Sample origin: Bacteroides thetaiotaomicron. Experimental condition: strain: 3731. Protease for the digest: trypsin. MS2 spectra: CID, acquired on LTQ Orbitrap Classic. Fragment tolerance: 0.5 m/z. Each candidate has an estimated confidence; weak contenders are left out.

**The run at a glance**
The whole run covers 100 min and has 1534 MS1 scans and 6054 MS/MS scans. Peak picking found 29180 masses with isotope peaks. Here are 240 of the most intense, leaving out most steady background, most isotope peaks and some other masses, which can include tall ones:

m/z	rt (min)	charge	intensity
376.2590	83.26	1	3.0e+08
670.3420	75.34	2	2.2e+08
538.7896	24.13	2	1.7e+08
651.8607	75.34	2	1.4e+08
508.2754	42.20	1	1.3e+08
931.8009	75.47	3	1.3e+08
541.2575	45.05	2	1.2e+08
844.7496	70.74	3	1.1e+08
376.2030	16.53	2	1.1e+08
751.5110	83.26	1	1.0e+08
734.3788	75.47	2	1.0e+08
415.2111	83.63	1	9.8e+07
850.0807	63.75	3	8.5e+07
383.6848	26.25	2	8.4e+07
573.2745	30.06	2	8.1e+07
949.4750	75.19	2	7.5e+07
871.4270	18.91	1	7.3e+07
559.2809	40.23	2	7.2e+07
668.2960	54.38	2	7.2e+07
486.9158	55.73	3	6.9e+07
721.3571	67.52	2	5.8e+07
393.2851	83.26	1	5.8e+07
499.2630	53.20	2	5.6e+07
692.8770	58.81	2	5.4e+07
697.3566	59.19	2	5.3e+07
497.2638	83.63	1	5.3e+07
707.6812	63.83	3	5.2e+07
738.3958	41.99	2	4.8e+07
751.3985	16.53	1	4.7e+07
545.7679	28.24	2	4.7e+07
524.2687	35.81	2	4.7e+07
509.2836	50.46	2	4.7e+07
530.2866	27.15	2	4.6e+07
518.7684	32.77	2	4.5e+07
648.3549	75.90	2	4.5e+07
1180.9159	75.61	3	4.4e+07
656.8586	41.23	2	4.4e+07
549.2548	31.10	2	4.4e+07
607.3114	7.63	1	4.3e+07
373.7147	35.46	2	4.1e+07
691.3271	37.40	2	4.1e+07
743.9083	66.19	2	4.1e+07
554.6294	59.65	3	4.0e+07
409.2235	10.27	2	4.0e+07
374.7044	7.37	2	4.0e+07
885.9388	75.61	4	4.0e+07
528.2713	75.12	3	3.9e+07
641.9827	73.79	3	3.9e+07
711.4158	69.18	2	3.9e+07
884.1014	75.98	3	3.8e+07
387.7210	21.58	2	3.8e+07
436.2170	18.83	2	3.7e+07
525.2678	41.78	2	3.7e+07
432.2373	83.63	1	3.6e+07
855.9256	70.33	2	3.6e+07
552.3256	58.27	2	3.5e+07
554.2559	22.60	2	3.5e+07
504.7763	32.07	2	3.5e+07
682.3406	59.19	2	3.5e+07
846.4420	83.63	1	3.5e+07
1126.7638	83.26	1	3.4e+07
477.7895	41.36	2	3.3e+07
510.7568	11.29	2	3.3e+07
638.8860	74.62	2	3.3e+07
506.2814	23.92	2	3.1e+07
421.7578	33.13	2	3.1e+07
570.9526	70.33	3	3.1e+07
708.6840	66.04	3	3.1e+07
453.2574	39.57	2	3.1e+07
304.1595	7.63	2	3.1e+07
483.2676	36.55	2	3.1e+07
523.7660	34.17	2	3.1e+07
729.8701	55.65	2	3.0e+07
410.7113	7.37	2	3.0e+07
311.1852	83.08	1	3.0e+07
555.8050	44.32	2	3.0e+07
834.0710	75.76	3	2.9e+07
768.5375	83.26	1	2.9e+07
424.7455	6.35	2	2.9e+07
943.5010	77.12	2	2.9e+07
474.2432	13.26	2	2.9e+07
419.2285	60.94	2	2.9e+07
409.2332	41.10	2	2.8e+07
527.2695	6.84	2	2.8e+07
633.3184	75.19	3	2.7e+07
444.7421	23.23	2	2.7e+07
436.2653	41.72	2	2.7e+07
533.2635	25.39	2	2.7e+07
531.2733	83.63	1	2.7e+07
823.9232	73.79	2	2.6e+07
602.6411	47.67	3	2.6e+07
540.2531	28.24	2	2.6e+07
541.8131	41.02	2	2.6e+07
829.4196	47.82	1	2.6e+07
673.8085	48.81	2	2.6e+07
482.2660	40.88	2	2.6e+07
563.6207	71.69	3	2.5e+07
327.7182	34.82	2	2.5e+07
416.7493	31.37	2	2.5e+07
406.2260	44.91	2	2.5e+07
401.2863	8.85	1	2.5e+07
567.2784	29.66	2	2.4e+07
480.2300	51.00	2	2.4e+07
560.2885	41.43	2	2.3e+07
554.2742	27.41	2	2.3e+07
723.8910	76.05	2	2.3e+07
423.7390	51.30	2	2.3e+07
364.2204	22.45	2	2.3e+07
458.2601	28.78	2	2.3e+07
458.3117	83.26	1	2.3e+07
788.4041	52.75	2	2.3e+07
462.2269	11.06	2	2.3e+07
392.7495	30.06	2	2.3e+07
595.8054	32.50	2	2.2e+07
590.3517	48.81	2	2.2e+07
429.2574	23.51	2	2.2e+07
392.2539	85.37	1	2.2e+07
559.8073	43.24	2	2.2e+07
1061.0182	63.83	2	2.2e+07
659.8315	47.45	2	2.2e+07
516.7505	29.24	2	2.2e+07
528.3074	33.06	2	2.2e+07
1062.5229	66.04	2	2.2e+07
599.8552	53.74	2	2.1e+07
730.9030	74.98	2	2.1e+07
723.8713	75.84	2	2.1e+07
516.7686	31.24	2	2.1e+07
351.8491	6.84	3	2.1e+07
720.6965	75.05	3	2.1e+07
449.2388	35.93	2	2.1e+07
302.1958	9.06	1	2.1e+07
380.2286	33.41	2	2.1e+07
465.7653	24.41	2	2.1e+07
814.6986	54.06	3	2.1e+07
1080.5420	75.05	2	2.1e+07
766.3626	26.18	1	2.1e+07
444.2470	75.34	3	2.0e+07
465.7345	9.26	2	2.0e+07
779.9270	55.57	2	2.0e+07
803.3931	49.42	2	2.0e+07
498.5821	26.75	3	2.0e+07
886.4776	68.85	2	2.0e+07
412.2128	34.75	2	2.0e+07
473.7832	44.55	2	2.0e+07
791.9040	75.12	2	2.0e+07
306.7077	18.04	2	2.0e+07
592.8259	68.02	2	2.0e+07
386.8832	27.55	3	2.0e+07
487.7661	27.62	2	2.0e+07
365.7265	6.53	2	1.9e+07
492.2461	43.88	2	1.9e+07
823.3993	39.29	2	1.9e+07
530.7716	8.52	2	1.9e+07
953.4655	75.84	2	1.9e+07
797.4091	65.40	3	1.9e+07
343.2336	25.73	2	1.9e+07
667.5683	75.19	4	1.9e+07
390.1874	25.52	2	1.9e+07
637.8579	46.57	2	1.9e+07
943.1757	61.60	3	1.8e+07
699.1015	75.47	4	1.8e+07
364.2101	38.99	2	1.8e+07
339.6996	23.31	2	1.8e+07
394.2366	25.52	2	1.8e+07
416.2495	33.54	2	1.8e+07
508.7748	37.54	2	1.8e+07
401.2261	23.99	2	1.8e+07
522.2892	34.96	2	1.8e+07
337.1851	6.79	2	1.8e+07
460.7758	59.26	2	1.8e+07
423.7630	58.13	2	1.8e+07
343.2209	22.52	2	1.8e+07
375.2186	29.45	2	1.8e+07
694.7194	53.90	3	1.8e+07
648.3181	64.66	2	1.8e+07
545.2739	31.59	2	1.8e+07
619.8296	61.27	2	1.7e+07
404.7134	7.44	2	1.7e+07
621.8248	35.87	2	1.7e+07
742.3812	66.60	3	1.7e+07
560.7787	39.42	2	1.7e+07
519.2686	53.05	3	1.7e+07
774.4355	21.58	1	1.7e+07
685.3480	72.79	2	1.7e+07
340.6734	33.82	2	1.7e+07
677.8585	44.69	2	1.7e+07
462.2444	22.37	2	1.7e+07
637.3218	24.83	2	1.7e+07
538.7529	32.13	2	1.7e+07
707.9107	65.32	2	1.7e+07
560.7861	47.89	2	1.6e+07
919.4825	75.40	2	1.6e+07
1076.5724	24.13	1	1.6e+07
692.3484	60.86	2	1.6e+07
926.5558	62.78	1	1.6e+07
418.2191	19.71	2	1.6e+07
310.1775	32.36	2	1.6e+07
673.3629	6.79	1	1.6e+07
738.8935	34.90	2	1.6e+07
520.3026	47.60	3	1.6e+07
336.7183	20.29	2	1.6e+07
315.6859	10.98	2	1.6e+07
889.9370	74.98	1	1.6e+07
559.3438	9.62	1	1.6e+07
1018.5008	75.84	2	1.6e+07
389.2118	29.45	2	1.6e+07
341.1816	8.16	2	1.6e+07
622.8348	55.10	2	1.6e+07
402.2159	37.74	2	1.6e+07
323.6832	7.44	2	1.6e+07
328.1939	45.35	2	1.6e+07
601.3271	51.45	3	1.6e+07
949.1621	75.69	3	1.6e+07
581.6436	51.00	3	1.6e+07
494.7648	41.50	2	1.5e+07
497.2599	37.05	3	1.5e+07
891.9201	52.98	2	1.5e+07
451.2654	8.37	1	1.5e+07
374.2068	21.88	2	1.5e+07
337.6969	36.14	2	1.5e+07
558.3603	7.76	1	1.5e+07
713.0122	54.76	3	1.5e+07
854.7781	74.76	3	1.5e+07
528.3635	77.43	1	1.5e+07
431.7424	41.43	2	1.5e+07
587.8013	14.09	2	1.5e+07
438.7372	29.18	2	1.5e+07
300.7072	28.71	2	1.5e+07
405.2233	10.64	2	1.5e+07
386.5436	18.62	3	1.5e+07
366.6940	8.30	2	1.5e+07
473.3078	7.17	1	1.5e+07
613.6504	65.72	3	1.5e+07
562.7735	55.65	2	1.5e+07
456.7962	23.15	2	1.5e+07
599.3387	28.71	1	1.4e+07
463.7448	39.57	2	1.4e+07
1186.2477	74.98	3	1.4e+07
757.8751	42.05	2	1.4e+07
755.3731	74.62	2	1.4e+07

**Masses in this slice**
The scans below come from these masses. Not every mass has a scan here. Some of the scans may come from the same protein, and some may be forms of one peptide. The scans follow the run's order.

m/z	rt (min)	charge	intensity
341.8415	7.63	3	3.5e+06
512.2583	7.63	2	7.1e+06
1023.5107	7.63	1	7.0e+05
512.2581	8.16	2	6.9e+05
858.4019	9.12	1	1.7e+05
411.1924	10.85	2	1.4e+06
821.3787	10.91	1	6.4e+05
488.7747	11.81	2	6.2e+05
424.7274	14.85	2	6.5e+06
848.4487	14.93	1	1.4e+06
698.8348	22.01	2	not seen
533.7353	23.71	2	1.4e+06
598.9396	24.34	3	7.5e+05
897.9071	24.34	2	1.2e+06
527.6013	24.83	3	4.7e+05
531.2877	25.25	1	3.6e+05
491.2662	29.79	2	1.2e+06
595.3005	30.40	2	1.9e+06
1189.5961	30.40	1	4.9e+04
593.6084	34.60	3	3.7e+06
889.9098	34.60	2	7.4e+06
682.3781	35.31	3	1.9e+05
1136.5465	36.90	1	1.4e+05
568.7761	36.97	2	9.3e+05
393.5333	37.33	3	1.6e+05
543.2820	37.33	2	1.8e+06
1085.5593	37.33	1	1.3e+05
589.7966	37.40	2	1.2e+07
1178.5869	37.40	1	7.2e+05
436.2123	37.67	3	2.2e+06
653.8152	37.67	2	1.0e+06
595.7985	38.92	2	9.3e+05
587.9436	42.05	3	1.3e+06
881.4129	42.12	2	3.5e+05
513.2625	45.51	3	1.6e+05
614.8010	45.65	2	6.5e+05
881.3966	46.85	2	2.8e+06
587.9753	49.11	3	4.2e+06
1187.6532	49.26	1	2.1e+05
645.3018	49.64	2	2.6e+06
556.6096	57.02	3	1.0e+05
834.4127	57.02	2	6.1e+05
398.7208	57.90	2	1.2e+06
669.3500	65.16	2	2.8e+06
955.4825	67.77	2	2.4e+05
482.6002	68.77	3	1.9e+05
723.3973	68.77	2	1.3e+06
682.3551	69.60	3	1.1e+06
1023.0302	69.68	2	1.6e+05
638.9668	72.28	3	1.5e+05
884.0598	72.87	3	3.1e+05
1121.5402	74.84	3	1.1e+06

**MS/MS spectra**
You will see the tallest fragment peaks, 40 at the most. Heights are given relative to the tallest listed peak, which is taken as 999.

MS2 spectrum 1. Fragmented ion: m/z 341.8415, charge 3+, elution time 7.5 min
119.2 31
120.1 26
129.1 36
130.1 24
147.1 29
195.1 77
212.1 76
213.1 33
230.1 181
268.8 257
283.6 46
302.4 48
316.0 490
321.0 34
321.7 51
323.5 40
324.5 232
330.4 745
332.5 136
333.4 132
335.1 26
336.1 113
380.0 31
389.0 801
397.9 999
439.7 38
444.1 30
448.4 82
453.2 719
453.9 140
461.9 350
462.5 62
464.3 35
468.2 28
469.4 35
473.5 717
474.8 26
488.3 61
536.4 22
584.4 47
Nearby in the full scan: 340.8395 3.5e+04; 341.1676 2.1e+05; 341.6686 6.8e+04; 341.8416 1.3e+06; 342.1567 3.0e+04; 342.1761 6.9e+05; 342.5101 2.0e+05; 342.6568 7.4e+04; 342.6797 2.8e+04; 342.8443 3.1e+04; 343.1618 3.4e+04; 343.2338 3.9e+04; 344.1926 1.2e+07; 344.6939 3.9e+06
Rank 1: TQEEFNKK
Est. probability: 99%
From: Membrane protein (BatF92_02180, A0A0P0F000)
Identified fragments: y1 at 147.1, b2-18 at 212.1, b2 at 230.1, y4^2+ at 268.8, y5-18^2+ or y5-17^2+ at 324.5, parent-18^3+ at 336.1, y6-18^2+ or y3 at 389.0, y6^2+ at 397.9, y7^2+ at 461.9, b4 at 488.3, y4 at 536.4

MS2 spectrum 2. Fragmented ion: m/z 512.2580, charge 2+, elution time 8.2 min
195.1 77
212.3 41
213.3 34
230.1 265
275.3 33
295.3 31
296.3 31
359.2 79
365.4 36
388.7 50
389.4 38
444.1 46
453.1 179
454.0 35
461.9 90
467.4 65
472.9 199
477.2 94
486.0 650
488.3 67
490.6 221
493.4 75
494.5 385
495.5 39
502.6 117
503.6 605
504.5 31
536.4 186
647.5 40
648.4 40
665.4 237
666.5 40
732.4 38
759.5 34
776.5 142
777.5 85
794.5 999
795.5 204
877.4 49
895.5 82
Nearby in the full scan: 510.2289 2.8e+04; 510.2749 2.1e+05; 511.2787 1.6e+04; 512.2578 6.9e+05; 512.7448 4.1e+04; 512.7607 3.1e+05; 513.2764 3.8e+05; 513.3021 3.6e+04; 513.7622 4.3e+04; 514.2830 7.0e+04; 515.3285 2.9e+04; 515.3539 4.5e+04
The same neutral mass as scan 1, at another charge. The peaks in common include scan 1's b2, b4, y4 and y7^2+.
Rank 1: TQEEFNKK
Est. probability: 99%
From: Membrane protein (BatF92_02180, A0A0P0F000)
Identified fragments: b2-18 at 212.3, b2 at 230.1, y2 at 275.3, b3 at 359.2, y3 at 389.4, y7^2+ at 461.9, b4 at 488.3, parent-18^2+ at 503.6, y4 at 536.4, y5-18 at 647.5, y5 at 665.4, y5 isotope at 666.5, b6-17 at 732.4, y6-18 at 776.5, y6-18 isotope at 777.5, y6 at 794.5, y6 isotope at 795.5, b7 at 877.4

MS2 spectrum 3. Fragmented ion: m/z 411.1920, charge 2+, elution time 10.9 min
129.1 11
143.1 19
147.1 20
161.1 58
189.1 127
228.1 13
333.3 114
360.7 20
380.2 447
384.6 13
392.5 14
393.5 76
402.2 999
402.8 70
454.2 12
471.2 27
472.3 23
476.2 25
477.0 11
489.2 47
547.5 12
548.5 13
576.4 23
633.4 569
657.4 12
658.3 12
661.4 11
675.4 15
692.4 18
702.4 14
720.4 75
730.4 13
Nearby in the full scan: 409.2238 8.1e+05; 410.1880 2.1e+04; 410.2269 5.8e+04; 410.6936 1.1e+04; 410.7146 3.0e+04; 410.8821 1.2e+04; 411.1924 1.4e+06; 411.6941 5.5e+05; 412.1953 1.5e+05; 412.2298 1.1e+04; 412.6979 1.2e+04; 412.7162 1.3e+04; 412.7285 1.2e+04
Rank 1: TSGNEWK
Est. probability: 99%
From: DUF3127 domain-containing protein (DW011_20570, A0A0P0EZ05)
Identified fragments: y1 at 147.1, a2 at 161.1, b2 at 189.1, y2 at 333.3, parent-18^2+ at 402.2, b5-18 at 471.2, b5 at 489.2, y4 at 576.4, y5 at 633.4, y6 at 720.4

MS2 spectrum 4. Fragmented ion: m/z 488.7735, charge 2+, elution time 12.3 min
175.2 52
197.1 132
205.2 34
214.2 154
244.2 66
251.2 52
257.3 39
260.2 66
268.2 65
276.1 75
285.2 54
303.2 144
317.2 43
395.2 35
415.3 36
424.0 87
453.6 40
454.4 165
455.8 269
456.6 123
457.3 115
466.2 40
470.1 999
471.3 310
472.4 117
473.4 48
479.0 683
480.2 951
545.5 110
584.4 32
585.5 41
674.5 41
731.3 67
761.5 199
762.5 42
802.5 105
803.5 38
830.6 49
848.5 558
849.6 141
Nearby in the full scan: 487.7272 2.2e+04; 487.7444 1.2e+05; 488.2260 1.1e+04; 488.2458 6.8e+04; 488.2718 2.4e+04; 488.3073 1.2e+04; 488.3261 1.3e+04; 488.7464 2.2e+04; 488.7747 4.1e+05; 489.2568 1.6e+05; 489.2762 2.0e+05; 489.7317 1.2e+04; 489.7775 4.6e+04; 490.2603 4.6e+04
Rank 1: KSSEGTLVR
Est. probability: 99%
From: Large ribosomal subunit protein uL24 (rplX, Q8A487)
Identified fragments: y1 at 175.2, y2-17 at 257.3, b3-18 at 285.2, b3 at 303.2, b4-17 at 415.3, parent-18^2+ at 480.2, y5 at 545.5, y6 at 674.5, y7 at 761.5, y7 isotope at 762.5, b8 at 802.5, b8 isotope at 803.5, y8-18 at 830.6, y8 at 848.5, y8 isotope at 849.6

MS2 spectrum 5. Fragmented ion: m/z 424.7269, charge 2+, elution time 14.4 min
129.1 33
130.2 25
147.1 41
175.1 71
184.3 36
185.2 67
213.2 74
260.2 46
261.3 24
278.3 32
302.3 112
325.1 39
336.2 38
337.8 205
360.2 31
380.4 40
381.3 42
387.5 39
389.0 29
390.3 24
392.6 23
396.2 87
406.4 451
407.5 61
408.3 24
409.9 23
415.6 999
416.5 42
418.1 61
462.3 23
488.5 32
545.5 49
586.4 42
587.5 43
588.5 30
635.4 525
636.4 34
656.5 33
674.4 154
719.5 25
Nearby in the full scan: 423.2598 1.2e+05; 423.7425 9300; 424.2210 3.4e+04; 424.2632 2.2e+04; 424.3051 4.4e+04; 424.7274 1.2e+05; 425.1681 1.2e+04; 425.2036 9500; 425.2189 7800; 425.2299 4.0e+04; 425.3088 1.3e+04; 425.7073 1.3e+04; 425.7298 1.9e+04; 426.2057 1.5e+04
Rank 1: SSEGTLVR
Est. probability: 99%
From: Large ribosomal subunit protein uL24 (rplX, Q8A487)
Identified fragments: a2 at 147.1, y6^2+ at 337.8, y7^2+ at 381.3, y3 at 387.5, parent-18^2+ at 415.6, b5 at 462.3, y4 at 488.5, y5 at 545.5, y6 or b7 at 674.4

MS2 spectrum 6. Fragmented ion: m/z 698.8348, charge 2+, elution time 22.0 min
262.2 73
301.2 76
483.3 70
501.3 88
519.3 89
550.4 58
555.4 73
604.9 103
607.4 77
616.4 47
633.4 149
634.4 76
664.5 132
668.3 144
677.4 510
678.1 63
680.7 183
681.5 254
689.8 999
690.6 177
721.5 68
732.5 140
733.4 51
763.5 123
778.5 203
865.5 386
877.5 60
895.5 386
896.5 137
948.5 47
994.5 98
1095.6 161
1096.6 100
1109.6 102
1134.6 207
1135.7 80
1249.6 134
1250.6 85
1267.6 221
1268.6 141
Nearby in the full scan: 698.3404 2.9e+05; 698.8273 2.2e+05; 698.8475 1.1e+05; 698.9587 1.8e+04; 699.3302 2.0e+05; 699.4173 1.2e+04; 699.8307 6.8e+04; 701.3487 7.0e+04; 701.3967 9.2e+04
Rank 1: KGDTVYVNAGEDK as its M+1 isotope
Est. probability: 90%
From: Large ribosomal subunit protein uL24 (rplX, Q8A487)
Identified fragments: y2 at 262.2, b3 at 301.2, b5-18 at 483.3, b5 at 501.3, y5 at 519.3, y6-17 at 616.4, y6 at 633.4, b6 at 664.5, parent-18^2+ at 689.8, y7 at 732.5, y7 isotope at 733.4, b7 at 763.5, y8 at 895.5, y8 isotope at 896.5, b9 at 948.5, y9 at 994.5, y10 at 1095.6, y10 isotope at 1096.6, b11 at 1134.6, b11 isotope at 1135.7, b12 at 1249.6, y12 at 1267.6, y12 isotope at 1268.6

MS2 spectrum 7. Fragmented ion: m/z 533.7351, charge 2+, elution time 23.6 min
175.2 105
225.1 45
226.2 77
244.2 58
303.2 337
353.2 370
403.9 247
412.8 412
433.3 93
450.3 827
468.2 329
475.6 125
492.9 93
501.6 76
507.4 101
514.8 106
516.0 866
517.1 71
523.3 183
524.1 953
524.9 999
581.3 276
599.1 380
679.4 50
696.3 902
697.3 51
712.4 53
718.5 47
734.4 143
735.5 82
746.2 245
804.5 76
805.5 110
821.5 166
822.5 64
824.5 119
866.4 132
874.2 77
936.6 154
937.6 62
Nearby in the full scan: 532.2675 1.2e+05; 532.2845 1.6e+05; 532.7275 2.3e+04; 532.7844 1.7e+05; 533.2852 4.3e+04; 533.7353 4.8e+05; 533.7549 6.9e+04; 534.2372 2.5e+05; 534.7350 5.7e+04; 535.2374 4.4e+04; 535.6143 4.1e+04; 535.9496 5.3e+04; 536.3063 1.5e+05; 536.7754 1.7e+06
Rank 1: ELQDMM[Oxidation]QR
Est. probability: 98%
From: Membrane protein (BatF92_02180, A0A0P0F000)
Identified fragments: y1 at 175.2, b2-17 at 226.2, y2 at 303.2, b3-18 at 353.2, y6-18^2+ at 403.9, y6^2+ at 412.8, y3-17 at 433.3, y3 at 450.3, b4-18 at 468.2, parent-18^2+ at 524.9, y4 at 581.3, y5-17 at 679.4, y5 at 696.3, y5 isotope at 697.3, y6 at 824.5

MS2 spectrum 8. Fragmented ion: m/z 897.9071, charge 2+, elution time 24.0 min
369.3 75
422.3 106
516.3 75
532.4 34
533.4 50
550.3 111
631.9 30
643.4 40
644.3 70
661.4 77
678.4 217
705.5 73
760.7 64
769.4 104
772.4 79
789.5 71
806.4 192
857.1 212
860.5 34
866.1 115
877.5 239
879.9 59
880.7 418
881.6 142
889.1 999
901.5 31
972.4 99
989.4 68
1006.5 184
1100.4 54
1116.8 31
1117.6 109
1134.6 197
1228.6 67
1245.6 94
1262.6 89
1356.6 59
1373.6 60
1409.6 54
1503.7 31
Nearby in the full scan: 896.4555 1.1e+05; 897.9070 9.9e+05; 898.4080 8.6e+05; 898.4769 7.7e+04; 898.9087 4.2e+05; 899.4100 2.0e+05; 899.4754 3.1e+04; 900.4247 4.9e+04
Rank 1: QEQFQQEAQQQM[Oxidation]QK
Est. probability: 99%
From: Membrane protein (BatF92_02180, A0A0P0F000)
Identified fragments: b3-17 at 369.3, y3 at 422.3, b4-17 at 516.3, y4-18 at 532.4, y4 at 550.3, y10^2+ at 631.9, b5-18 at 643.4, b5-17 at 644.3, y5 at 678.4, y11^2+ at 705.5, y12^2+ at 769.4, b6-17 at 772.4, y6 at 806.4, y7-17 at 860.5, y7 at 877.5, parent-18^2+ at 889.1, b7-17 at 901.5, b8-17 at 972.4, y8 at 1006.5, b9-17 at 1100.4, b9 at 1117.6, y9 at 1134.6, b10-17 at 1228.6, b10 at 1245.6, y10 at 1262.6, b11-17 at 1356.6, b11 at 1373.6, y11 at 1409.6, b12-17 at 1503.7

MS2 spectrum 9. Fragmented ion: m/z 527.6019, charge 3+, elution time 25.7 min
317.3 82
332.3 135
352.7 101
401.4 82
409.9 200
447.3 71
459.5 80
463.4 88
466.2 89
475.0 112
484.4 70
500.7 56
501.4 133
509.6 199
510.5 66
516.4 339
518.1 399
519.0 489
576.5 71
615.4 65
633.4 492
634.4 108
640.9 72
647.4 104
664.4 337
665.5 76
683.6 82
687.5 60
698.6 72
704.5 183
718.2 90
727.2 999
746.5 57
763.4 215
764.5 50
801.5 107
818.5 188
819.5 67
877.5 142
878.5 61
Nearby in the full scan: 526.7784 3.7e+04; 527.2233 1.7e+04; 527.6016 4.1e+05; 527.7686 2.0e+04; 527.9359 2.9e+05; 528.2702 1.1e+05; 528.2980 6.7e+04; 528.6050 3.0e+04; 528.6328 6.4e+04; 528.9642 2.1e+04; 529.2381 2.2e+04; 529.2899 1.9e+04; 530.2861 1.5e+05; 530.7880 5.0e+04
Rank 1: KGDTVYVNAGEDKGK
Est. probability: 99%
From: Large ribosomal subunit protein uL24 (rplX, Q8A487)
Identified fragments: y6^2+ at 317.3, y3 at 332.3, y7^2+ at 352.7, y8^2+ at 409.9, y4 at 447.3, y9^2+ at 459.5, b9^2+ at 475.0, b5 at 501.4, y5 at 576.5, y6-18 at 615.4, y6 at 633.4, y6 isotope at 634.4, y12^2+ at 640.9, b6-17 at 647.4, b6 at 664.4, b6 isotope at 665.5, y7-17 at 687.5, y13^2+ at 698.6, y7 at 704.5, b14^2+ or y14-18^2+ at 718.2, y14^2+ at 727.2, b7-17 at 746.5, b7 at 763.4, b7 isotope at 764.5, y8 at 818.5, y8 isotope at 819.5, b8 at 877.5, b8 isotope at 878.5

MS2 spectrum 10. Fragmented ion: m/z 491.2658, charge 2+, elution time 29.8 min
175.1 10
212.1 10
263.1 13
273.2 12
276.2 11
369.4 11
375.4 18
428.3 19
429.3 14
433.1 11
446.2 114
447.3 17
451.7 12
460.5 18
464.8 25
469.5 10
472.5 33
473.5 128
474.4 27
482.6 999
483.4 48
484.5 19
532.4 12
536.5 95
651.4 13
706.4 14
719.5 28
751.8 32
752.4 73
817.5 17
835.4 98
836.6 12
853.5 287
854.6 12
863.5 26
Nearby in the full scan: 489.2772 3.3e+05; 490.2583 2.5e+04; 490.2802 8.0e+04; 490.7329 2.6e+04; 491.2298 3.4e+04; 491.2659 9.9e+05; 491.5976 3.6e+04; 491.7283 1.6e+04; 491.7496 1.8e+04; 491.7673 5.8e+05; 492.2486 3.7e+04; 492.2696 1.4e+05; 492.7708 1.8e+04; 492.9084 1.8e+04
Rank 1: KTTDFLEK
Est. probability: 99%
From: Protein-export membrane protein SecG (secG, A0A173U5I1)
Identified fragments: y2 at 276.2, b4 at 446.2, b4 isotope at 447.3, parent-18^2+ at 482.6, y4 at 536.5, y6 at 752.4, b7 at 835.4, b7 isotope at 836.6, y7 at 853.5, y7 isotope at 854.6

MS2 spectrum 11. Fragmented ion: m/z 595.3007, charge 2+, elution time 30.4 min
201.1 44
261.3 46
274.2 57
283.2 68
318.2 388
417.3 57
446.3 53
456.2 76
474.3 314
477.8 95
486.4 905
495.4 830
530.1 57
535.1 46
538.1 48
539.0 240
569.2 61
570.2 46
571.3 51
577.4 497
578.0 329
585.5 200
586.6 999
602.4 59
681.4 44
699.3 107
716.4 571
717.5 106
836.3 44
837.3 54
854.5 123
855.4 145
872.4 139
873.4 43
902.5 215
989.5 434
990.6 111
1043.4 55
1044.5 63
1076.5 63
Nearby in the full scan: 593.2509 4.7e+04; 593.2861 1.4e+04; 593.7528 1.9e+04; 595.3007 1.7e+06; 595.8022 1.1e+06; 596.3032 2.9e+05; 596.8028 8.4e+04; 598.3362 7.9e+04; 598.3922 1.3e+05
Rank 1: LSSWNQGVGNK
Est. probability: 99%
From: DUF3332 domain-containing protein (ERS852511_00443, A0A174INY7)
Identified fragments: b2 at 201.1, y2 at 261.3, y3 at 318.2, y4 at 417.3, a4 at 446.3, b4-18 at 456.2, y5 at 474.3, y9-18^2+ at 486.4, y9^2+ at 495.4, y10^2+ at 539.0, b5-17 at 571.3, parent-18^2+ at 586.6, y6 at 602.4, b6-17 or y7-17 at 699.3, y7 at 716.4, y7 isotope at 717.5, b8-18 at 854.5, b8-17 at 855.4, b8 at 872.4, b8 isotope at 873.4, y8 at 902.5, y9 at 989.5, y9 isotope at 990.6, b10 at 1043.4, y10 at 1076.5

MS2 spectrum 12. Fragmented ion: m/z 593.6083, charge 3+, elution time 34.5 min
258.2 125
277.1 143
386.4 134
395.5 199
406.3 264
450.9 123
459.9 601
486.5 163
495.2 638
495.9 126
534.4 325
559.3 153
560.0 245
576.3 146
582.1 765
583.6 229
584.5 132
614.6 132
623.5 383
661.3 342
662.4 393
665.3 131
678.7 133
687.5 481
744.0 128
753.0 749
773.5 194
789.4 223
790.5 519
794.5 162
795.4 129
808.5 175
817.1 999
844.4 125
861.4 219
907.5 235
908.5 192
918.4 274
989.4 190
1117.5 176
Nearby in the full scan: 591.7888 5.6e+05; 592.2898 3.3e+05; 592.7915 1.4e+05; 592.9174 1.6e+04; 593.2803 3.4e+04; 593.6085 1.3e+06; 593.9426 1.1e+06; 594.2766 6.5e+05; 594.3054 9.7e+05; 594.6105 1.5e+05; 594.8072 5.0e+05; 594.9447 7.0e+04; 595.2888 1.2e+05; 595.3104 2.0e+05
Compared with scan 8, the neutral mass is about 16.00 Da lighter. The peaks in common include scan 8's b9. Moved by the same mass: that scan's y3 to 406.3, y4 to 534.4, y5 to 662.4, y6 to 790.5, y7 to 861.4.
Rank 1: QEQFQQEAQQQMQK
Est. probability: 99%
From: Membrane protein (BatF92_02180, A0A0P0F000)
Identified fragments: b2 at 258.2, y3 at 406.3, b7-18^2+ at 450.9, b7^2+ at 459.9, b8^2+ at 495.2, y8^2+ at 495.9, y4 at 534.4, b9^2+ at 559.3, y9^2+ at 560.0, b10^2+ at 623.5, b5 at 661.3, y5 at 662.4, b11^2+ at 687.5, b12-18^2+ at 744.0, b12^2+ at 753.0, y6-17 at 773.5, b6 at 789.4, y6 at 790.5, b13^2+ at 817.1, y7 at 861.4, b7 at 918.4, b8 at 989.4, b9 at 1117.5

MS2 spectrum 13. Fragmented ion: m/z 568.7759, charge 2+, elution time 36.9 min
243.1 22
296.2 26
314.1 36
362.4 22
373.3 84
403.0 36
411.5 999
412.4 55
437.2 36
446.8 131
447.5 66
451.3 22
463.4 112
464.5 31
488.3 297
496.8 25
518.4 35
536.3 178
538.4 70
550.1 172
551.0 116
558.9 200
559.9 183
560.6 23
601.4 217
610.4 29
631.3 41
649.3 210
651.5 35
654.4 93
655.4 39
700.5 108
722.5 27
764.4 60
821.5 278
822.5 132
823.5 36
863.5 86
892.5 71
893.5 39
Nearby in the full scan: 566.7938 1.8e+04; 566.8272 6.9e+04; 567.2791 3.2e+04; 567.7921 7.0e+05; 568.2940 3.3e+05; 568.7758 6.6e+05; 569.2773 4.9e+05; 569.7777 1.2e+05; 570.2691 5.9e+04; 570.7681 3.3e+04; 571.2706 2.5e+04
Rank 1: GSEYVIDPEK
Est. probability: 99%
From: Transcriptional regulator (asnC_1, A0A0N7I9N3)
Identified fragments: y3 at 373.3, b4 at 437.2, y4 at 488.3, y8^2+ at 496.8, b5-18 at 518.4, b5 at 536.3, y5 at 601.4, b6-18 at 631.3, b6 at 649.3, y6 at 700.5, b7 at 764.4, y7 at 863.5

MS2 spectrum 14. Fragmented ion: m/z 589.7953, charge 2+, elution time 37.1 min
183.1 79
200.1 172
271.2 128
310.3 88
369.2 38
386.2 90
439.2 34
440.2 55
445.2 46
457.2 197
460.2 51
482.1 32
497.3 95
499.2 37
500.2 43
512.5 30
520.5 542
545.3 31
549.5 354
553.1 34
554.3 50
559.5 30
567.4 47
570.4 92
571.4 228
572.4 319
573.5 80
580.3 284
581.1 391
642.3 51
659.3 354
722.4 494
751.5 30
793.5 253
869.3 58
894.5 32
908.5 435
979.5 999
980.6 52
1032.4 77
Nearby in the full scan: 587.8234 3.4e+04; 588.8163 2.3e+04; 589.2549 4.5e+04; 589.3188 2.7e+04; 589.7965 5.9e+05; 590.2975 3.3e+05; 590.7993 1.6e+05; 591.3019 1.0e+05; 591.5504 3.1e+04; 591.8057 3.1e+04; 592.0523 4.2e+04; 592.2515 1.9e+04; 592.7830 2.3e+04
Rank 1: AQADAMAPIYK
Est. probability: 99%
From: Membrane protein (BatF92_02180, A0A0P0F000)
Identified fragments: b2-17 at 183.1, b2 at 200.1, b3 at 271.2, y2 at 310.3, b4-17 at 369.2, b4 at 386.2, b5-18 at 439.2, b5-17 at 440.2, b5 at 457.2, y4 at 520.5, y10-18^2+ at 545.3, y10^2+ at 554.3, parent-18^2+ at 581.1, b7-17 at 642.3, b7 at 659.3, y6 at 722.4, y7 at 793.5, b9 at 869.3, y8 at 908.5, y9 at 979.5, y9 isotope at 980.6, b10 at 1032.4

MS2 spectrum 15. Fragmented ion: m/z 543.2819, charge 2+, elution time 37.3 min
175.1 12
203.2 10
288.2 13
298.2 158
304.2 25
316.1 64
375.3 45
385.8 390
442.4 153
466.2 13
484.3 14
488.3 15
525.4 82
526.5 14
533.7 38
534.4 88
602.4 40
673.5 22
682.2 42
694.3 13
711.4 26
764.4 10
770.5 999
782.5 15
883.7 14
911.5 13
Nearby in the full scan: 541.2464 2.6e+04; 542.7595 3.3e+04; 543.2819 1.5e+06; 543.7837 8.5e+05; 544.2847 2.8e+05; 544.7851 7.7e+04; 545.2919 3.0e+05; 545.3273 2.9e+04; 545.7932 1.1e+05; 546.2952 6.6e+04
Rank 1: DSLPANIAER
Est. probability: 99%
From: Membrane protein (BatF92_02180, A0A0P0F000)
Identified fragments: a3 at 288.2, b3-18 at 298.2, y2 at 304.2, b3 at 316.1, y3 at 375.3, y7^2+ at 385.8, y8^2+ at 442.4, b5 at 484.3, y4 at 488.3, parent-18^2+ at 534.4, y5 at 602.4, y6 at 673.5, b7 at 711.4, b8-18 at 764.4, y7 at 770.5, b8 at 782.5, b9 at 911.5

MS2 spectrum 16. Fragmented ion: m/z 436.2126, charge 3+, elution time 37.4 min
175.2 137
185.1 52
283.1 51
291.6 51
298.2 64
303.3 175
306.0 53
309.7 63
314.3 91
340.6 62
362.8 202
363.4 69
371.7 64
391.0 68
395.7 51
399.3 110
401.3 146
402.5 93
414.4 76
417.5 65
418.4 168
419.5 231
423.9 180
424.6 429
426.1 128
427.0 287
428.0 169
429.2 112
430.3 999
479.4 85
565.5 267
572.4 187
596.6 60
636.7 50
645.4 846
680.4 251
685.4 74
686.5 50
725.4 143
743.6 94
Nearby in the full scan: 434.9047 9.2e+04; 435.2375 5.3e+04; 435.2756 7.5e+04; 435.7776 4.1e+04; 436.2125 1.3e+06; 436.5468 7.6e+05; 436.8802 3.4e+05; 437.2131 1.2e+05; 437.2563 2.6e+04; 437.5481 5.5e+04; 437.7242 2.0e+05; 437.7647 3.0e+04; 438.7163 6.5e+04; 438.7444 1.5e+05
Rank 1: QKELQDMMQR
Est. probability: 90%
From: Membrane protein (BatF92_02180, A0A0P0F000)
Identified fragments: y1 at 175.2, y2 at 303.3, b5^2+ at 314.3, b6-18^2+ at 362.8, b6^2+ at 371.7, y6-18^2+ at 395.7, parent-18^3+ at 430.3, y4 at 565.5, y5 at 680.4

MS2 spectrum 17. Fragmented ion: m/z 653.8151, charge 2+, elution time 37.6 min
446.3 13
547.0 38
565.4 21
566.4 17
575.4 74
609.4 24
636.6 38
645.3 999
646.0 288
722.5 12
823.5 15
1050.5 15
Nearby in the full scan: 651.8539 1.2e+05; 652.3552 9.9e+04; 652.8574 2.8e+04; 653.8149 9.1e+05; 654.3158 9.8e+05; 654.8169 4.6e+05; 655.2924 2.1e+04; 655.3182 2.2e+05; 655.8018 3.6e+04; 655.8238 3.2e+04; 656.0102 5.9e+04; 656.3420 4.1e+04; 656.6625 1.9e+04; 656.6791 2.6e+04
Rank 1: QKELQDMMQR
Est. probability: 90%
From: Membrane protein (BatF92_02180, A0A0P0F000)
Identified fragments: y4 at 565.4, b5-18 at 609.4, parent-18^2+ at 645.3

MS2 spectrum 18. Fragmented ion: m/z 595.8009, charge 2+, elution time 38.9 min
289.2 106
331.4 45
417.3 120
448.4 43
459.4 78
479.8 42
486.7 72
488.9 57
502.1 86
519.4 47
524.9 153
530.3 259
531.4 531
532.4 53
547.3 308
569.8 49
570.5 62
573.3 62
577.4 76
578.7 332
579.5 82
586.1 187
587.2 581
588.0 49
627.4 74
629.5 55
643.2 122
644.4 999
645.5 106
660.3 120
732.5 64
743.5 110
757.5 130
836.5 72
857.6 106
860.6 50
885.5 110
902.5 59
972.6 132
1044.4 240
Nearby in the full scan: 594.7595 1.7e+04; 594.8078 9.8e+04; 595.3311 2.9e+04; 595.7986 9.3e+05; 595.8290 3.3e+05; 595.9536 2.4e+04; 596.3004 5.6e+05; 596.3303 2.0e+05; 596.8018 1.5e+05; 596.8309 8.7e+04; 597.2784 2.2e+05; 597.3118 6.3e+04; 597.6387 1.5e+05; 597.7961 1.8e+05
Rank 1: MSDNLVNNKR
Est. probability: 80%
Other candidates: MSDNVLNNKR [15%]
From: Lipopolysaccharide biosynthesis protein (GAN75_26475, A0A7J5JFF4), if the peptide is right
Identified fragments (best match): y3 at 417.3, b4 at 448.4, y8^2+ at 486.7, y9^2+ at 530.3, y4 at 531.4, y4 isotope at 532.4, parent-18^2+ at 587.2, b6 at 660.3, y6 at 743.5, y7 at 857.6, y8 at 972.6

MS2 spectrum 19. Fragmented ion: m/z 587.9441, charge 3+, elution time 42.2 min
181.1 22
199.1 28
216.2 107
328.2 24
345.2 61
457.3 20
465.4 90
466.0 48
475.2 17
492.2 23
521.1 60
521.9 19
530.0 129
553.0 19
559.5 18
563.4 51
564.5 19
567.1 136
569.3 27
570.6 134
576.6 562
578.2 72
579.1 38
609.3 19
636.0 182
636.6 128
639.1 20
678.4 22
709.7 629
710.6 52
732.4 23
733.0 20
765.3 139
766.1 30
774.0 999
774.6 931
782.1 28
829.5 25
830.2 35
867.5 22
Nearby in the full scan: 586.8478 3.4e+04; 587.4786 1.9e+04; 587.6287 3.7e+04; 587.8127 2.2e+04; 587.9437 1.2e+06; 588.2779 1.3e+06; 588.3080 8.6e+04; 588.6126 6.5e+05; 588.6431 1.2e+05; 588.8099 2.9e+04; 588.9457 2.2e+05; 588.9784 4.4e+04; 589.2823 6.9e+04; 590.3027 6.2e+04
Rank 1: SQEFVIENHDQYPR
Est. probability: 99%
From: DUF3127 domain-containing protein (DW011_20570, A0A0P0EZ05)
Identified fragments: b2-17 at 199.1, b2 at 216.2, b3-17 at 328.2, b3 at 345.2, y7^2+ or b8-18^2+ at 465.4, b4 at 492.2, y8^2+ at 530.0, y4 at 563.4, y4 isotope at 564.5, y10^2+ at 636.0, y5 at 678.4, y11^2+ at 709.7, y12-18^2+ or y12-17^2+ at 765.3, y12^2+ at 774.0

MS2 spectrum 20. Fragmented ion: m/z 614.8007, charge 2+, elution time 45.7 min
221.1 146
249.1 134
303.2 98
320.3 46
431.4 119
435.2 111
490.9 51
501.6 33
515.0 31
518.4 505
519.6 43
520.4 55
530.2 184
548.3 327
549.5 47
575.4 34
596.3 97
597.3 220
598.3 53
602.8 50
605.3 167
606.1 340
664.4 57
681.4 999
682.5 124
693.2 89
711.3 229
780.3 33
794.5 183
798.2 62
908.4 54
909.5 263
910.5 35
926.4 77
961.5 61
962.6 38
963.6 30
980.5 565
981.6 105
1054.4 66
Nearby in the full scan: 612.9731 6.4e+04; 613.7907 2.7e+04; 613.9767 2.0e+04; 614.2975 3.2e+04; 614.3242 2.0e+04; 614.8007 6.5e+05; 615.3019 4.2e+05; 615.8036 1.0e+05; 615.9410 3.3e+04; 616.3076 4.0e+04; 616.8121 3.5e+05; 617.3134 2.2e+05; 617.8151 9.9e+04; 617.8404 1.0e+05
Rank 1: TFADIYSQQR
Est. probability: 99%
From: Hydrolase (BatF92_21790, A0A0P0FED6)
Identified fragments: a2 at 221.1, b2 at 249.1, y2 at 303.2, b3 at 320.3, y3 at 431.4, b4 at 435.2, y8^2+ at 490.9, y4 at 518.4, a5 at 520.4, b5-18 at 530.2, b5 at 548.3, parent-18^2+ at 606.1, y5-17 at 664.4, y5 at 681.4, y5 isotope at 682.5, b6-18 at 693.2, b6 at 711.3, b7-18 at 780.3, y6 at 794.5, b7 at 798.2, b8-18 at 908.4, y7 at 909.5, y7 isotope at 910.5, b8 at 926.4, y8 at 980.5, y8 isotope at 981.6, b9 at 1054.4

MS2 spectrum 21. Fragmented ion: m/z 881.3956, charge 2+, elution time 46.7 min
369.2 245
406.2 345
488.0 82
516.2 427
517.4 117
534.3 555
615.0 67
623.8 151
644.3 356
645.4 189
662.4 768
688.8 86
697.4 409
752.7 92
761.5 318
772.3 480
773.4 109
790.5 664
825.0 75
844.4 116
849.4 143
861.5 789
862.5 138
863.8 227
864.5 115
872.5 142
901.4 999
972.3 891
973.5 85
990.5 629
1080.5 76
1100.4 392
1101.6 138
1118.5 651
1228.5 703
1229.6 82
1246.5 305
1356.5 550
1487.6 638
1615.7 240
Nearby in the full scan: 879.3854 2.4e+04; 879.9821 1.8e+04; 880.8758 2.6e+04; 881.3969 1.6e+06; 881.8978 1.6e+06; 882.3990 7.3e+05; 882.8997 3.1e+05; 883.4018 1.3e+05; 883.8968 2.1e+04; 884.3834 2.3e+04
Against scan 12, the neutral mass is about 17.03 Da lighter. Recurring here: that scan's y3, y4, y5, y6 and y7. Shifted by that mass: that scan's b5 to 644.3, b6 to 772.3, b7 to 901.4, b8 to 972.3, b9 to 1100.4.
Rank 1: [Gln->pyro-Glu]-QEQFQQEAQQQMQK
Est. probability: 99%
From: Membrane protein (BatF92_02180, A0A0P0F000)
Identified fragments: b3 at 369.2, y3 at 406.2, b4 at 516.2, y4 at 534.3, y10-18^2+ at 615.0, y10^2+ at 623.8, b5 at 644.3, b5 isotope at 645.4, y5 at 662.4, y11^2+ at 697.4, y12^2+ at 761.5, b6 at 772.3, b6 isotope at 773.4, y6 at 790.5, y7-17 at 844.4, y7 at 861.5, y7 isotope at 862.5, parent-18^2+ at 872.5, b7 at 901.4, b8 at 972.3, y8 at 990.5, b9 at 1100.4, b9 isotope at 1101.6, y9 at 1118.5, b10 at 1228.5, y10 at 1246.5, b11 at 1356.5, b12 at 1487.6, b13 at 1615.7

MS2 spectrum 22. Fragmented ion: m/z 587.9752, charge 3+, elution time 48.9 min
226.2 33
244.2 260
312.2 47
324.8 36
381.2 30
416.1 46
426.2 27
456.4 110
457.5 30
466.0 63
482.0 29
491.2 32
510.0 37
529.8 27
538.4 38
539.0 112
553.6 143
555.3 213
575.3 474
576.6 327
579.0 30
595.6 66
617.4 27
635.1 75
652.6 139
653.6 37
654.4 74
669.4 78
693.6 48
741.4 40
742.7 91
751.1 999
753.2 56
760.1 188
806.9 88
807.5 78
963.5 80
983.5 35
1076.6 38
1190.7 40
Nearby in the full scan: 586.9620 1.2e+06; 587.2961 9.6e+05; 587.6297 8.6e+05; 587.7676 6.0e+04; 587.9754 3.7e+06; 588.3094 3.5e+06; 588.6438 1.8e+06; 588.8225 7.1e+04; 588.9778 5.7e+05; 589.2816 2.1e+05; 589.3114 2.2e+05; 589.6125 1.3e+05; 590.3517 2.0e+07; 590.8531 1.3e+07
Rank 1: QEASIHISNLNPVDPK
Est. probability: 99%
From: Large ribosomal subunit protein uL24 (rplX, Q8A487)
Identified fragments: y2-18 at 226.2, y2 at 244.2, b3-17 at 312.2, b4 at 416.1, y5 at 555.3, y11^2+ at 617.4, b12^2+ or y6-17 at 652.6, y6 at 669.4, b14-18^2+ at 751.1, y14^2+ at 753.2, b14^2+ at 760.1, b9-17 at 963.5, y9 at 983.5, b10-17 at 1076.6, b11-17 at 1190.7

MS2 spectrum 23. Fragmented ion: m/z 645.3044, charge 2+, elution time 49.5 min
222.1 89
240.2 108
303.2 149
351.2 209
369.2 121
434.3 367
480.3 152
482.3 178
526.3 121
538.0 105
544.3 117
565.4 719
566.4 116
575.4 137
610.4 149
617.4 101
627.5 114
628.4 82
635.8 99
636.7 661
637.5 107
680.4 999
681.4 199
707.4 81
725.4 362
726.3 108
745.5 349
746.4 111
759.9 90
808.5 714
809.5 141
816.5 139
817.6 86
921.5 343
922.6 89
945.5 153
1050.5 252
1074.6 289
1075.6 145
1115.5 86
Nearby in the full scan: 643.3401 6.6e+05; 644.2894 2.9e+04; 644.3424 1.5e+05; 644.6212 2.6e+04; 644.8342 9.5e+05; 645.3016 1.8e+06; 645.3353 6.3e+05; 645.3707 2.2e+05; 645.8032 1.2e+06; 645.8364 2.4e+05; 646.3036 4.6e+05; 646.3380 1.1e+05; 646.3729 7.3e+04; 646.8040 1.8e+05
Compared with scan 16, the neutral mass is about 17.02 Da lighter. Recurring here: scan 16's y2, y4 and y5.
Rank 1: [Gln->pyro-Glu]-QKELQDMMQR
Est. probability: 99%
From: Membrane protein (BatF92_02180, A0A0P0F000)
Identified fragments: b2-18 at 222.1, b2 at 240.2, y2 at 303.2, b3-18 at 351.2, b3 at 369.2, y3 at 434.3, b4 at 482.3, y4 at 565.4, y4 isotope at 566.4, b5 at 610.4, parent-18^2+ at 636.7, y5 at 680.4, y5 isotope at 681.4, b6-18 at 707.4, b6 at 725.4, b6 isotope at 726.3, y6 at 808.5, y6 isotope at 809.5, y7 at 921.5, y7 isotope at 922.6, y8 at 1050.5, b9 at 1115.5

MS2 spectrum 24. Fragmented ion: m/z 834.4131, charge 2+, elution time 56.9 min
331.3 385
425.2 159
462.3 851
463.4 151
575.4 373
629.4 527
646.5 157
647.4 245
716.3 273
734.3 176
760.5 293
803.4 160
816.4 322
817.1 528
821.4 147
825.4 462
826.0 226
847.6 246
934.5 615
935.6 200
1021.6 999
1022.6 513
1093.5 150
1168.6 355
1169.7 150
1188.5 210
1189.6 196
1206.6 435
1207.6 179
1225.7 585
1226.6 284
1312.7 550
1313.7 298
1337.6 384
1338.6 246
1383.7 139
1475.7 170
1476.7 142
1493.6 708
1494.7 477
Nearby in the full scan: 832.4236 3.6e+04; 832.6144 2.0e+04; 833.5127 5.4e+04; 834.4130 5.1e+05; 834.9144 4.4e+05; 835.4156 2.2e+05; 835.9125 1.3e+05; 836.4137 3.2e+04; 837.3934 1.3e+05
Rank 1: GGGLASGFSSSNAIMGVR
Est. probability: 99%
From: Protein-export membrane protein SecG (secG, A0A173U5I1)
Identified fragments: y3 at 331.3, b6-18 at 425.2, y4 at 462.3, y4 isotope at 463.4, y5 at 575.4, b8-18 at 629.4, y6 at 646.5, b8 at 647.4, b9-18 at 716.3, b9 at 734.3, y7 at 760.5, b10-18 at 803.4, b10 at 821.4, parent-18^2+ at 825.4, y8 at 847.6, y9 at 934.5, y9 isotope at 935.6, y10 at 1021.6, b13 at 1093.5, y11 at 1168.6, y11 isotope at 1169.7, b14-18 at 1188.5, b14 at 1206.6, b14 isotope at 1207.6, y12 at 1225.7, y12 isotope at 1226.6, y13 at 1312.7, y13 isotope at 1313.7, b15 at 1337.6, b15 isotope at 1338.6, y14 at 1383.7, b17-18 at 1475.7, b17 at 1493.6, b17 isotope at 1494.7

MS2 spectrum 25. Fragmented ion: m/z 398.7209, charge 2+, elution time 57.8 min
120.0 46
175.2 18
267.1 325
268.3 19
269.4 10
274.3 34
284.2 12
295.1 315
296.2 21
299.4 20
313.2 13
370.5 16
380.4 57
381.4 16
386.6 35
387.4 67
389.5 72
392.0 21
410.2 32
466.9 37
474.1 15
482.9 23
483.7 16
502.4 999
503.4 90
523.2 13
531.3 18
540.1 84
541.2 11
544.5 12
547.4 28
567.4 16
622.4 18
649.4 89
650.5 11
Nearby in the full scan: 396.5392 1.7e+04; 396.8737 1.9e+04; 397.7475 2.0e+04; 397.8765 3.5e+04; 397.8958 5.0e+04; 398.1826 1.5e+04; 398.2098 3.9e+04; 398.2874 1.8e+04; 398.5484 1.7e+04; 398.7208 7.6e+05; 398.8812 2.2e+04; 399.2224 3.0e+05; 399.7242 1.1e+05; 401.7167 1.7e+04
Rank 1: FFLANGK
Est. probability: 70%
From: beta-N-acetylhexosaminidase (DW011_09855, A0A1H7U6Y8), if the peptide is right
Identified fragments: a2 at 267.1, b2 at 295.1, a3 at 380.4, y5 at 502.4, y5 isotope at 503.4, y6 at 649.4

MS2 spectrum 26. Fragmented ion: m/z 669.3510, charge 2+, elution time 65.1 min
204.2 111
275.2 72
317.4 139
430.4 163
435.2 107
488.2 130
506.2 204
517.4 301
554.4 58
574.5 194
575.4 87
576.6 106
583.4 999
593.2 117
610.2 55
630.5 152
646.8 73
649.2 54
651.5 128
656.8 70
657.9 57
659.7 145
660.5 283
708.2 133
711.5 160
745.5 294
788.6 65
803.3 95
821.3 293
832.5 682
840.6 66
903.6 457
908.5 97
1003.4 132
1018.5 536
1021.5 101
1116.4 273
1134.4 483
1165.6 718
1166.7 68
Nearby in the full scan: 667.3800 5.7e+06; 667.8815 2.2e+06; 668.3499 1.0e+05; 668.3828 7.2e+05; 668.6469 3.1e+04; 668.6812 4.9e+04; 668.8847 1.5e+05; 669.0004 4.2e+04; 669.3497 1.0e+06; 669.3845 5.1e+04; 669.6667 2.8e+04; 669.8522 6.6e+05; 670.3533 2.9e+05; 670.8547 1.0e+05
Rank 1: TAFDASDISLLGK
Est. probability: 99%
From: Uncharacterized protein (BatF92_27460, A0A1H7NIS7)
Identified fragments: y2 at 204.2, y3 at 317.4, y4 at 430.4, b4 at 435.2, b5-18 at 488.2, b5 at 506.2, y5 at 517.4, y11-18^2+ at 574.5, y11^2+ at 583.4, b6 at 593.2, y6 at 630.5, parent-18^2+ at 660.5, b7 at 708.2, y7 at 745.5, b8-18 at 803.3, b8 at 821.3, y8 at 832.5, y9 at 903.6, b9 at 908.5, b10-18 at 1003.4, y10 at 1018.5, b10 at 1021.5, b11-18 at 1116.4, b11 at 1134.4, y11 at 1165.6, y11 isotope at 1166.7

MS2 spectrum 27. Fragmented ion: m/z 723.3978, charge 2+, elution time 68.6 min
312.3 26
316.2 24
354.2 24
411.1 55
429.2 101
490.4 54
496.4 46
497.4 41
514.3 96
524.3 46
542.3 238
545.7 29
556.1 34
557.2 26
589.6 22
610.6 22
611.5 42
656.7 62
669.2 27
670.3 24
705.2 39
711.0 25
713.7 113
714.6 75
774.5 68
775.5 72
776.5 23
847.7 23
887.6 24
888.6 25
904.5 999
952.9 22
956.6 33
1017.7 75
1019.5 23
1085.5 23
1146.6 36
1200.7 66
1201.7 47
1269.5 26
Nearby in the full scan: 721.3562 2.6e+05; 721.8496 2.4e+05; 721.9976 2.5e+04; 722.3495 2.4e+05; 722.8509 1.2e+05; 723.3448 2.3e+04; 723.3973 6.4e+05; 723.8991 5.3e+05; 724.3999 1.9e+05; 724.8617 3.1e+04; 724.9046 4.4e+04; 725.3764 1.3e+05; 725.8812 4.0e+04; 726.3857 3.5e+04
Rank 1: IGEEIPFAVETLK
Est. probability: 99%
From: Hydrolase (BatF92_21790, A0A0P0FED6)
Identified fragments: b4 at 429.2, y4 at 490.4, a5 at 514.3, b5-18 at 524.3, b5 at 542.3, y8 at 904.5, b9 at 956.6, y9 at 1017.7, b10 at 1085.5, y10 at 1146.6

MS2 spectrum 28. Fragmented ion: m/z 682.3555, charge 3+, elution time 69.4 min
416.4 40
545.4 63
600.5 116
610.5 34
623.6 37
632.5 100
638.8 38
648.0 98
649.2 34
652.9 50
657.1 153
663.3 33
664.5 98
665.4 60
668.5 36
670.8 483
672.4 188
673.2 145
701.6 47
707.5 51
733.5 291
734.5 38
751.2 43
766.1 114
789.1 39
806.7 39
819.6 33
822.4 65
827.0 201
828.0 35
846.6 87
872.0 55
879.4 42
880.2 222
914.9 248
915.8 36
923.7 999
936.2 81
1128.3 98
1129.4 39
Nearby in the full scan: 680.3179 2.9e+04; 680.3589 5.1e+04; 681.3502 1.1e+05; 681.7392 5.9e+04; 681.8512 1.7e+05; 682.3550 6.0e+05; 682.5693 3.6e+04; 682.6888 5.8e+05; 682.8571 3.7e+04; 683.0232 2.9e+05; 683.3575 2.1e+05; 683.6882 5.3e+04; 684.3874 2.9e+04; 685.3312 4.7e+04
Rank 1: AQSDIEALDKQLTSELQR
Est. probability: 99%
From: Membrane protein (BatF92_02180, A0A0P0F000)
Identified fragments: y3 at 416.4, y4 at 545.4, b11^2+ or y10-18^2+ at 600.5, y5 at 632.5, b12-18^2+ at 648.0, b12^2+ or y11-18^2+ at 657.1, y12^2+ at 701.6, b13^2+ at 707.5, y6 at 733.5, y6 isotope at 734.5, b14^2+ at 751.2, y13^2+ at 766.1, y7 at 846.6, b16^2+ at 872.0, y15^2+ at 880.2, y16-18^2+ at 914.9, y16^2+ at 923.7, b17^2+ at 936.2

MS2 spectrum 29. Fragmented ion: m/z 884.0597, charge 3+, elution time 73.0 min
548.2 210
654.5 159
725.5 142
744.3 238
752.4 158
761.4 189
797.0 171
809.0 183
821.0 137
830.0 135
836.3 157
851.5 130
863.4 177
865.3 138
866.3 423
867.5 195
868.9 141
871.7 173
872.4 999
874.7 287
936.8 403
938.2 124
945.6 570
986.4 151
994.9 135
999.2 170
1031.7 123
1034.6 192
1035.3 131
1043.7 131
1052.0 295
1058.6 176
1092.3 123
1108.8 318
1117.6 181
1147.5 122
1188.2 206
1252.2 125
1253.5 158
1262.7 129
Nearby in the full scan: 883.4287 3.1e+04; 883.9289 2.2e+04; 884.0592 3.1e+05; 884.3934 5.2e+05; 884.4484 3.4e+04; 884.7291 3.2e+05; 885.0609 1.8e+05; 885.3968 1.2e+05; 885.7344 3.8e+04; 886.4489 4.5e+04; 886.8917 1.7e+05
Rank 1: GDMLMNVDGTLTENTGEFATNYEK
Est. probability: 90%
From: Na(+)-translocating NADH-quinone reductase subunit C (nqrC, A0A6I0QNP5)
Identified fragments: b5 at 548.2, y5 at 654.5, y6 at 725.5, y13^2+ at 752.4, b7 at 761.4, b15^2+ at 797.0, y14^2+ at 809.0, y7 at 872.4, y17^2+ at 945.6, y18^2+ at 994.9, b19^2+ at 999.2, b10 at 1034.6, y19^2+ at 1052.0, y9 at 1058.6, y20-18^2+ at 1108.8, y20^2+ at 1117.6, b11 at 1147.5, b22^2+ at 1188.2

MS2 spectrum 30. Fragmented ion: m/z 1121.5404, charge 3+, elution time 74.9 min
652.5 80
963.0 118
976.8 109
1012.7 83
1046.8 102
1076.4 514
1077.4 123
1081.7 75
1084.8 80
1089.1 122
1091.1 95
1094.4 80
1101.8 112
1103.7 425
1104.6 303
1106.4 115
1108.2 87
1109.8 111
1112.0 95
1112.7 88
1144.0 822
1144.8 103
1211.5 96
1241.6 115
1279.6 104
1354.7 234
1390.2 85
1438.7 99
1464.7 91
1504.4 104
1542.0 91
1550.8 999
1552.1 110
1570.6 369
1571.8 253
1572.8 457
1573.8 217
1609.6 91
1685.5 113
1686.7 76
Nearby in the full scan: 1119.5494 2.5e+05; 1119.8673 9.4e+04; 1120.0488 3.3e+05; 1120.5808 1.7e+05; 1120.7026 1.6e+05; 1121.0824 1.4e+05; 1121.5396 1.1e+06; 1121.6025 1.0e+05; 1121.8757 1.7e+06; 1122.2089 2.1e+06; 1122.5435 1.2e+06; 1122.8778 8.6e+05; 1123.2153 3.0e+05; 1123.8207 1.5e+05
Rank 1: VGAGAPMAPGAPVPPPAPSATPDFTMGDAKDDLPF
Est. probability: 60%
From: DUF3127 domain-containing protein (DW011_20570, A0A0P0EZ05), if the peptide is right
Identified fragments: y18^2+ at 963.0, y20^2+ at 1046.8, b13 at 1076.4, b13 isotope at 1077.4, y22^2+ at 1144.0, b28^2+ at 1279.6, y27^2+ at 1354.7, y28^2+ at 1390.2, b17 at 1438.7, y30^2+ at 1504.4, b33-18^2+ at 1542.0, b33^2+ at 1550.8

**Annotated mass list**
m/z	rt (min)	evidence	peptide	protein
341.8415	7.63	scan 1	TQEEFNKK	Membrane protein (A0A0P0F000)
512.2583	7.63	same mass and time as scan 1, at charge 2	TQEEFNKK	Membrane protein (A0A0P0F000)
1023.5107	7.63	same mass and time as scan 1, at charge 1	TQEEFNKK	Membrane protein (A0A0P0F000)
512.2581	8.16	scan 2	TQEEFNKK	Membrane protein (A0A0P0F000)
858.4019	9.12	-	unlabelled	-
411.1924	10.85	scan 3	TSGNEWK	DUF3127 domain-containing protein (A0A0P0EZ05)
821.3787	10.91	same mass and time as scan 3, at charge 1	TSGNEWK	DUF3127 domain-containing protein (A0A0P0EZ05)
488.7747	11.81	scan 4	KSSEGTLVR	rplX
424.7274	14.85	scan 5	SSEGTLVR	rplX
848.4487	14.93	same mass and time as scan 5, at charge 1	SSEGTLVR	rplX
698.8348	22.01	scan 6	KGDTVYVNAGEDK as its M+1 isotope	rplX
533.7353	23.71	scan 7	ELQDMM[Oxidation]QR	Membrane protein (A0A0P0F000)
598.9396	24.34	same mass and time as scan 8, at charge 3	QEQFQQEAQQQM[Oxidation]QK	Membrane protein (A0A0P0F000)
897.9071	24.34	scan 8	QEQFQQEAQQQM[Oxidation]QK	Membrane protein (A0A0P0F000)
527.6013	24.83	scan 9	KGDTVYVNAGEDKGK	rplX
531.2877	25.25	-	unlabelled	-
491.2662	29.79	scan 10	KTTDFLEK	secG
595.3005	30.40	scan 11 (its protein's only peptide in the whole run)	LSSWNQGVGNK	DUF3332 domain-containing protein (A0A174INY7) (rests on one peptide)
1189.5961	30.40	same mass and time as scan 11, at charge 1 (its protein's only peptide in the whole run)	LSSWNQGVGNK	DUF3332 domain-containing protein (A0A174INY7) (rests on one peptide)
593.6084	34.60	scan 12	QEQFQQEAQQQMQK	Membrane protein (A0A0P0F000)
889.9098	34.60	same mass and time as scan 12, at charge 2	QEQFQQEAQQQMQK	Membrane protein (A0A0P0F000)
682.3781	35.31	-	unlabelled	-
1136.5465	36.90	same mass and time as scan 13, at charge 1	GSEYVIDPEK	Transcriptional regulator (A0A0N7I9N3)
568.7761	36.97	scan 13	GSEYVIDPEK	Transcriptional regulator (A0A0N7I9N3)
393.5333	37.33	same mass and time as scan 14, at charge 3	AQADAMAPIYK	Membrane protein (A0A0P0F000)
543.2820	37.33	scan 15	DSLPANIAER	Membrane protein (A0A0P0F000)
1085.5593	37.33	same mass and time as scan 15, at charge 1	DSLPANIAER	Membrane protein (A0A0P0F000)
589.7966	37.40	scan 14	AQADAMAPIYK	Membrane protein (A0A0P0F000)
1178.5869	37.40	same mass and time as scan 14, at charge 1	AQADAMAPIYK	Membrane protein (A0A0P0F000)
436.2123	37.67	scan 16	QKELQDMMQR	Membrane protein (A0A0P0F000)
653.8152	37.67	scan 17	QKELQDMMQR	Membrane protein (A0A0P0F000)
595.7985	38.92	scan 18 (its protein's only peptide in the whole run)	MSDNLVNNKR (uncertain)	Lipopolysaccharide biosynthesis protein (A0A7J5JFF4), if the peptide is right (rests on one peptide)
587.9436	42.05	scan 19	SQEFVIENHDQYPR	DUF3127 domain-containing protein (A0A0P0EZ05)
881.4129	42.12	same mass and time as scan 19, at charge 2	SQEFVIENHDQYPR	DUF3127 domain-containing protein (A0A0P0EZ05)
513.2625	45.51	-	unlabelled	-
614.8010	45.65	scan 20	TFADIYSQQR	Hydrolase (A0A0P0FED6)
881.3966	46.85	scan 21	[Gln->pyro-Glu]-QEQFQQEAQQQMQK	Membrane protein (A0A0P0F000)
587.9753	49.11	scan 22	QEASIHISNLNPVDPK	rplX
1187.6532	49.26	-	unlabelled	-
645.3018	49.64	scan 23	[Gln->pyro-Glu]-QKELQDMMQR	Membrane protein (A0A0P0F000)
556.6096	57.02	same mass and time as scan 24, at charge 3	GGGLASGFSSSNAIMGVR	secG
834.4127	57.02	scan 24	GGGLASGFSSSNAIMGVR	secG
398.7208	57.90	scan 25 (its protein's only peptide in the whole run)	FFLANGK (uncertain)	beta-N-acetylhexosaminidase (A0A1H7U6Y8), if the peptide is right (rests on one peptide)
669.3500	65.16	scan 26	TAFDASDISLLGK	Uncharacterized protein (A0A1H7NIS7)
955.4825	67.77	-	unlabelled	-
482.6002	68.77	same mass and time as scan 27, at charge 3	IGEEIPFAVETLK	Hydrolase (A0A0P0FED6)
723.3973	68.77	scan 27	IGEEIPFAVETLK	Hydrolase (A0A0P0FED6)
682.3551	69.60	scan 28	AQSDIEALDKQLTSELQR	Membrane protein (A0A0P0F000)
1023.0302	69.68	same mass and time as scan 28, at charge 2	AQSDIEALDKQLTSELQR	Membrane protein (A0A0P0F000)
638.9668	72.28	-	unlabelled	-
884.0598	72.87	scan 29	GDMLMNVDGTLTENTGEFATNYEK	nqrC
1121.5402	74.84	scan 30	VGAGAPMAPGAPVPPPAPSATPDFTMGDAKDDLPF (uncertain)	DUF3127 domain-containing protein (A0A0P0EZ05), if the peptide is right

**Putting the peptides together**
- Scans 1, 2, 7, 8, 12, 14, 15, 16, 17, 21, 23 and 28: 7 peptides of Membrane protein (BatF92_02180, A0A0P0F000). These scans cover residues 42-67, 78-87 and 89-123 of its 171 residues.
- Scans 3 and 19: 2 peptides of DUF3127 domain-containing protein (DW011_20570, A0A0P0EZ05). These scans cover residues 20-40 of its 124 residues. Scan 30 may belong here too.
- Scans 4, 5, 6, 9 and 22: 5 peptides of Large ribosomal subunit protein uL24 (rplX, Q8A487). These scans cover residues 8-22, 62-77 and 88-96 of its 105 residues.
- Scans 10 and 24: 2 peptides of Protein-export membrane protein SecG (secG, A0A173U5I1). These scans cover residues 27-52 of its 131 residues.
- Scans 20 and 27: 2 peptides of Hydrolase (BatF92_21790, A0A0P0FED6). These scans cover residues 19-31 and 115-124 of its 139 residues.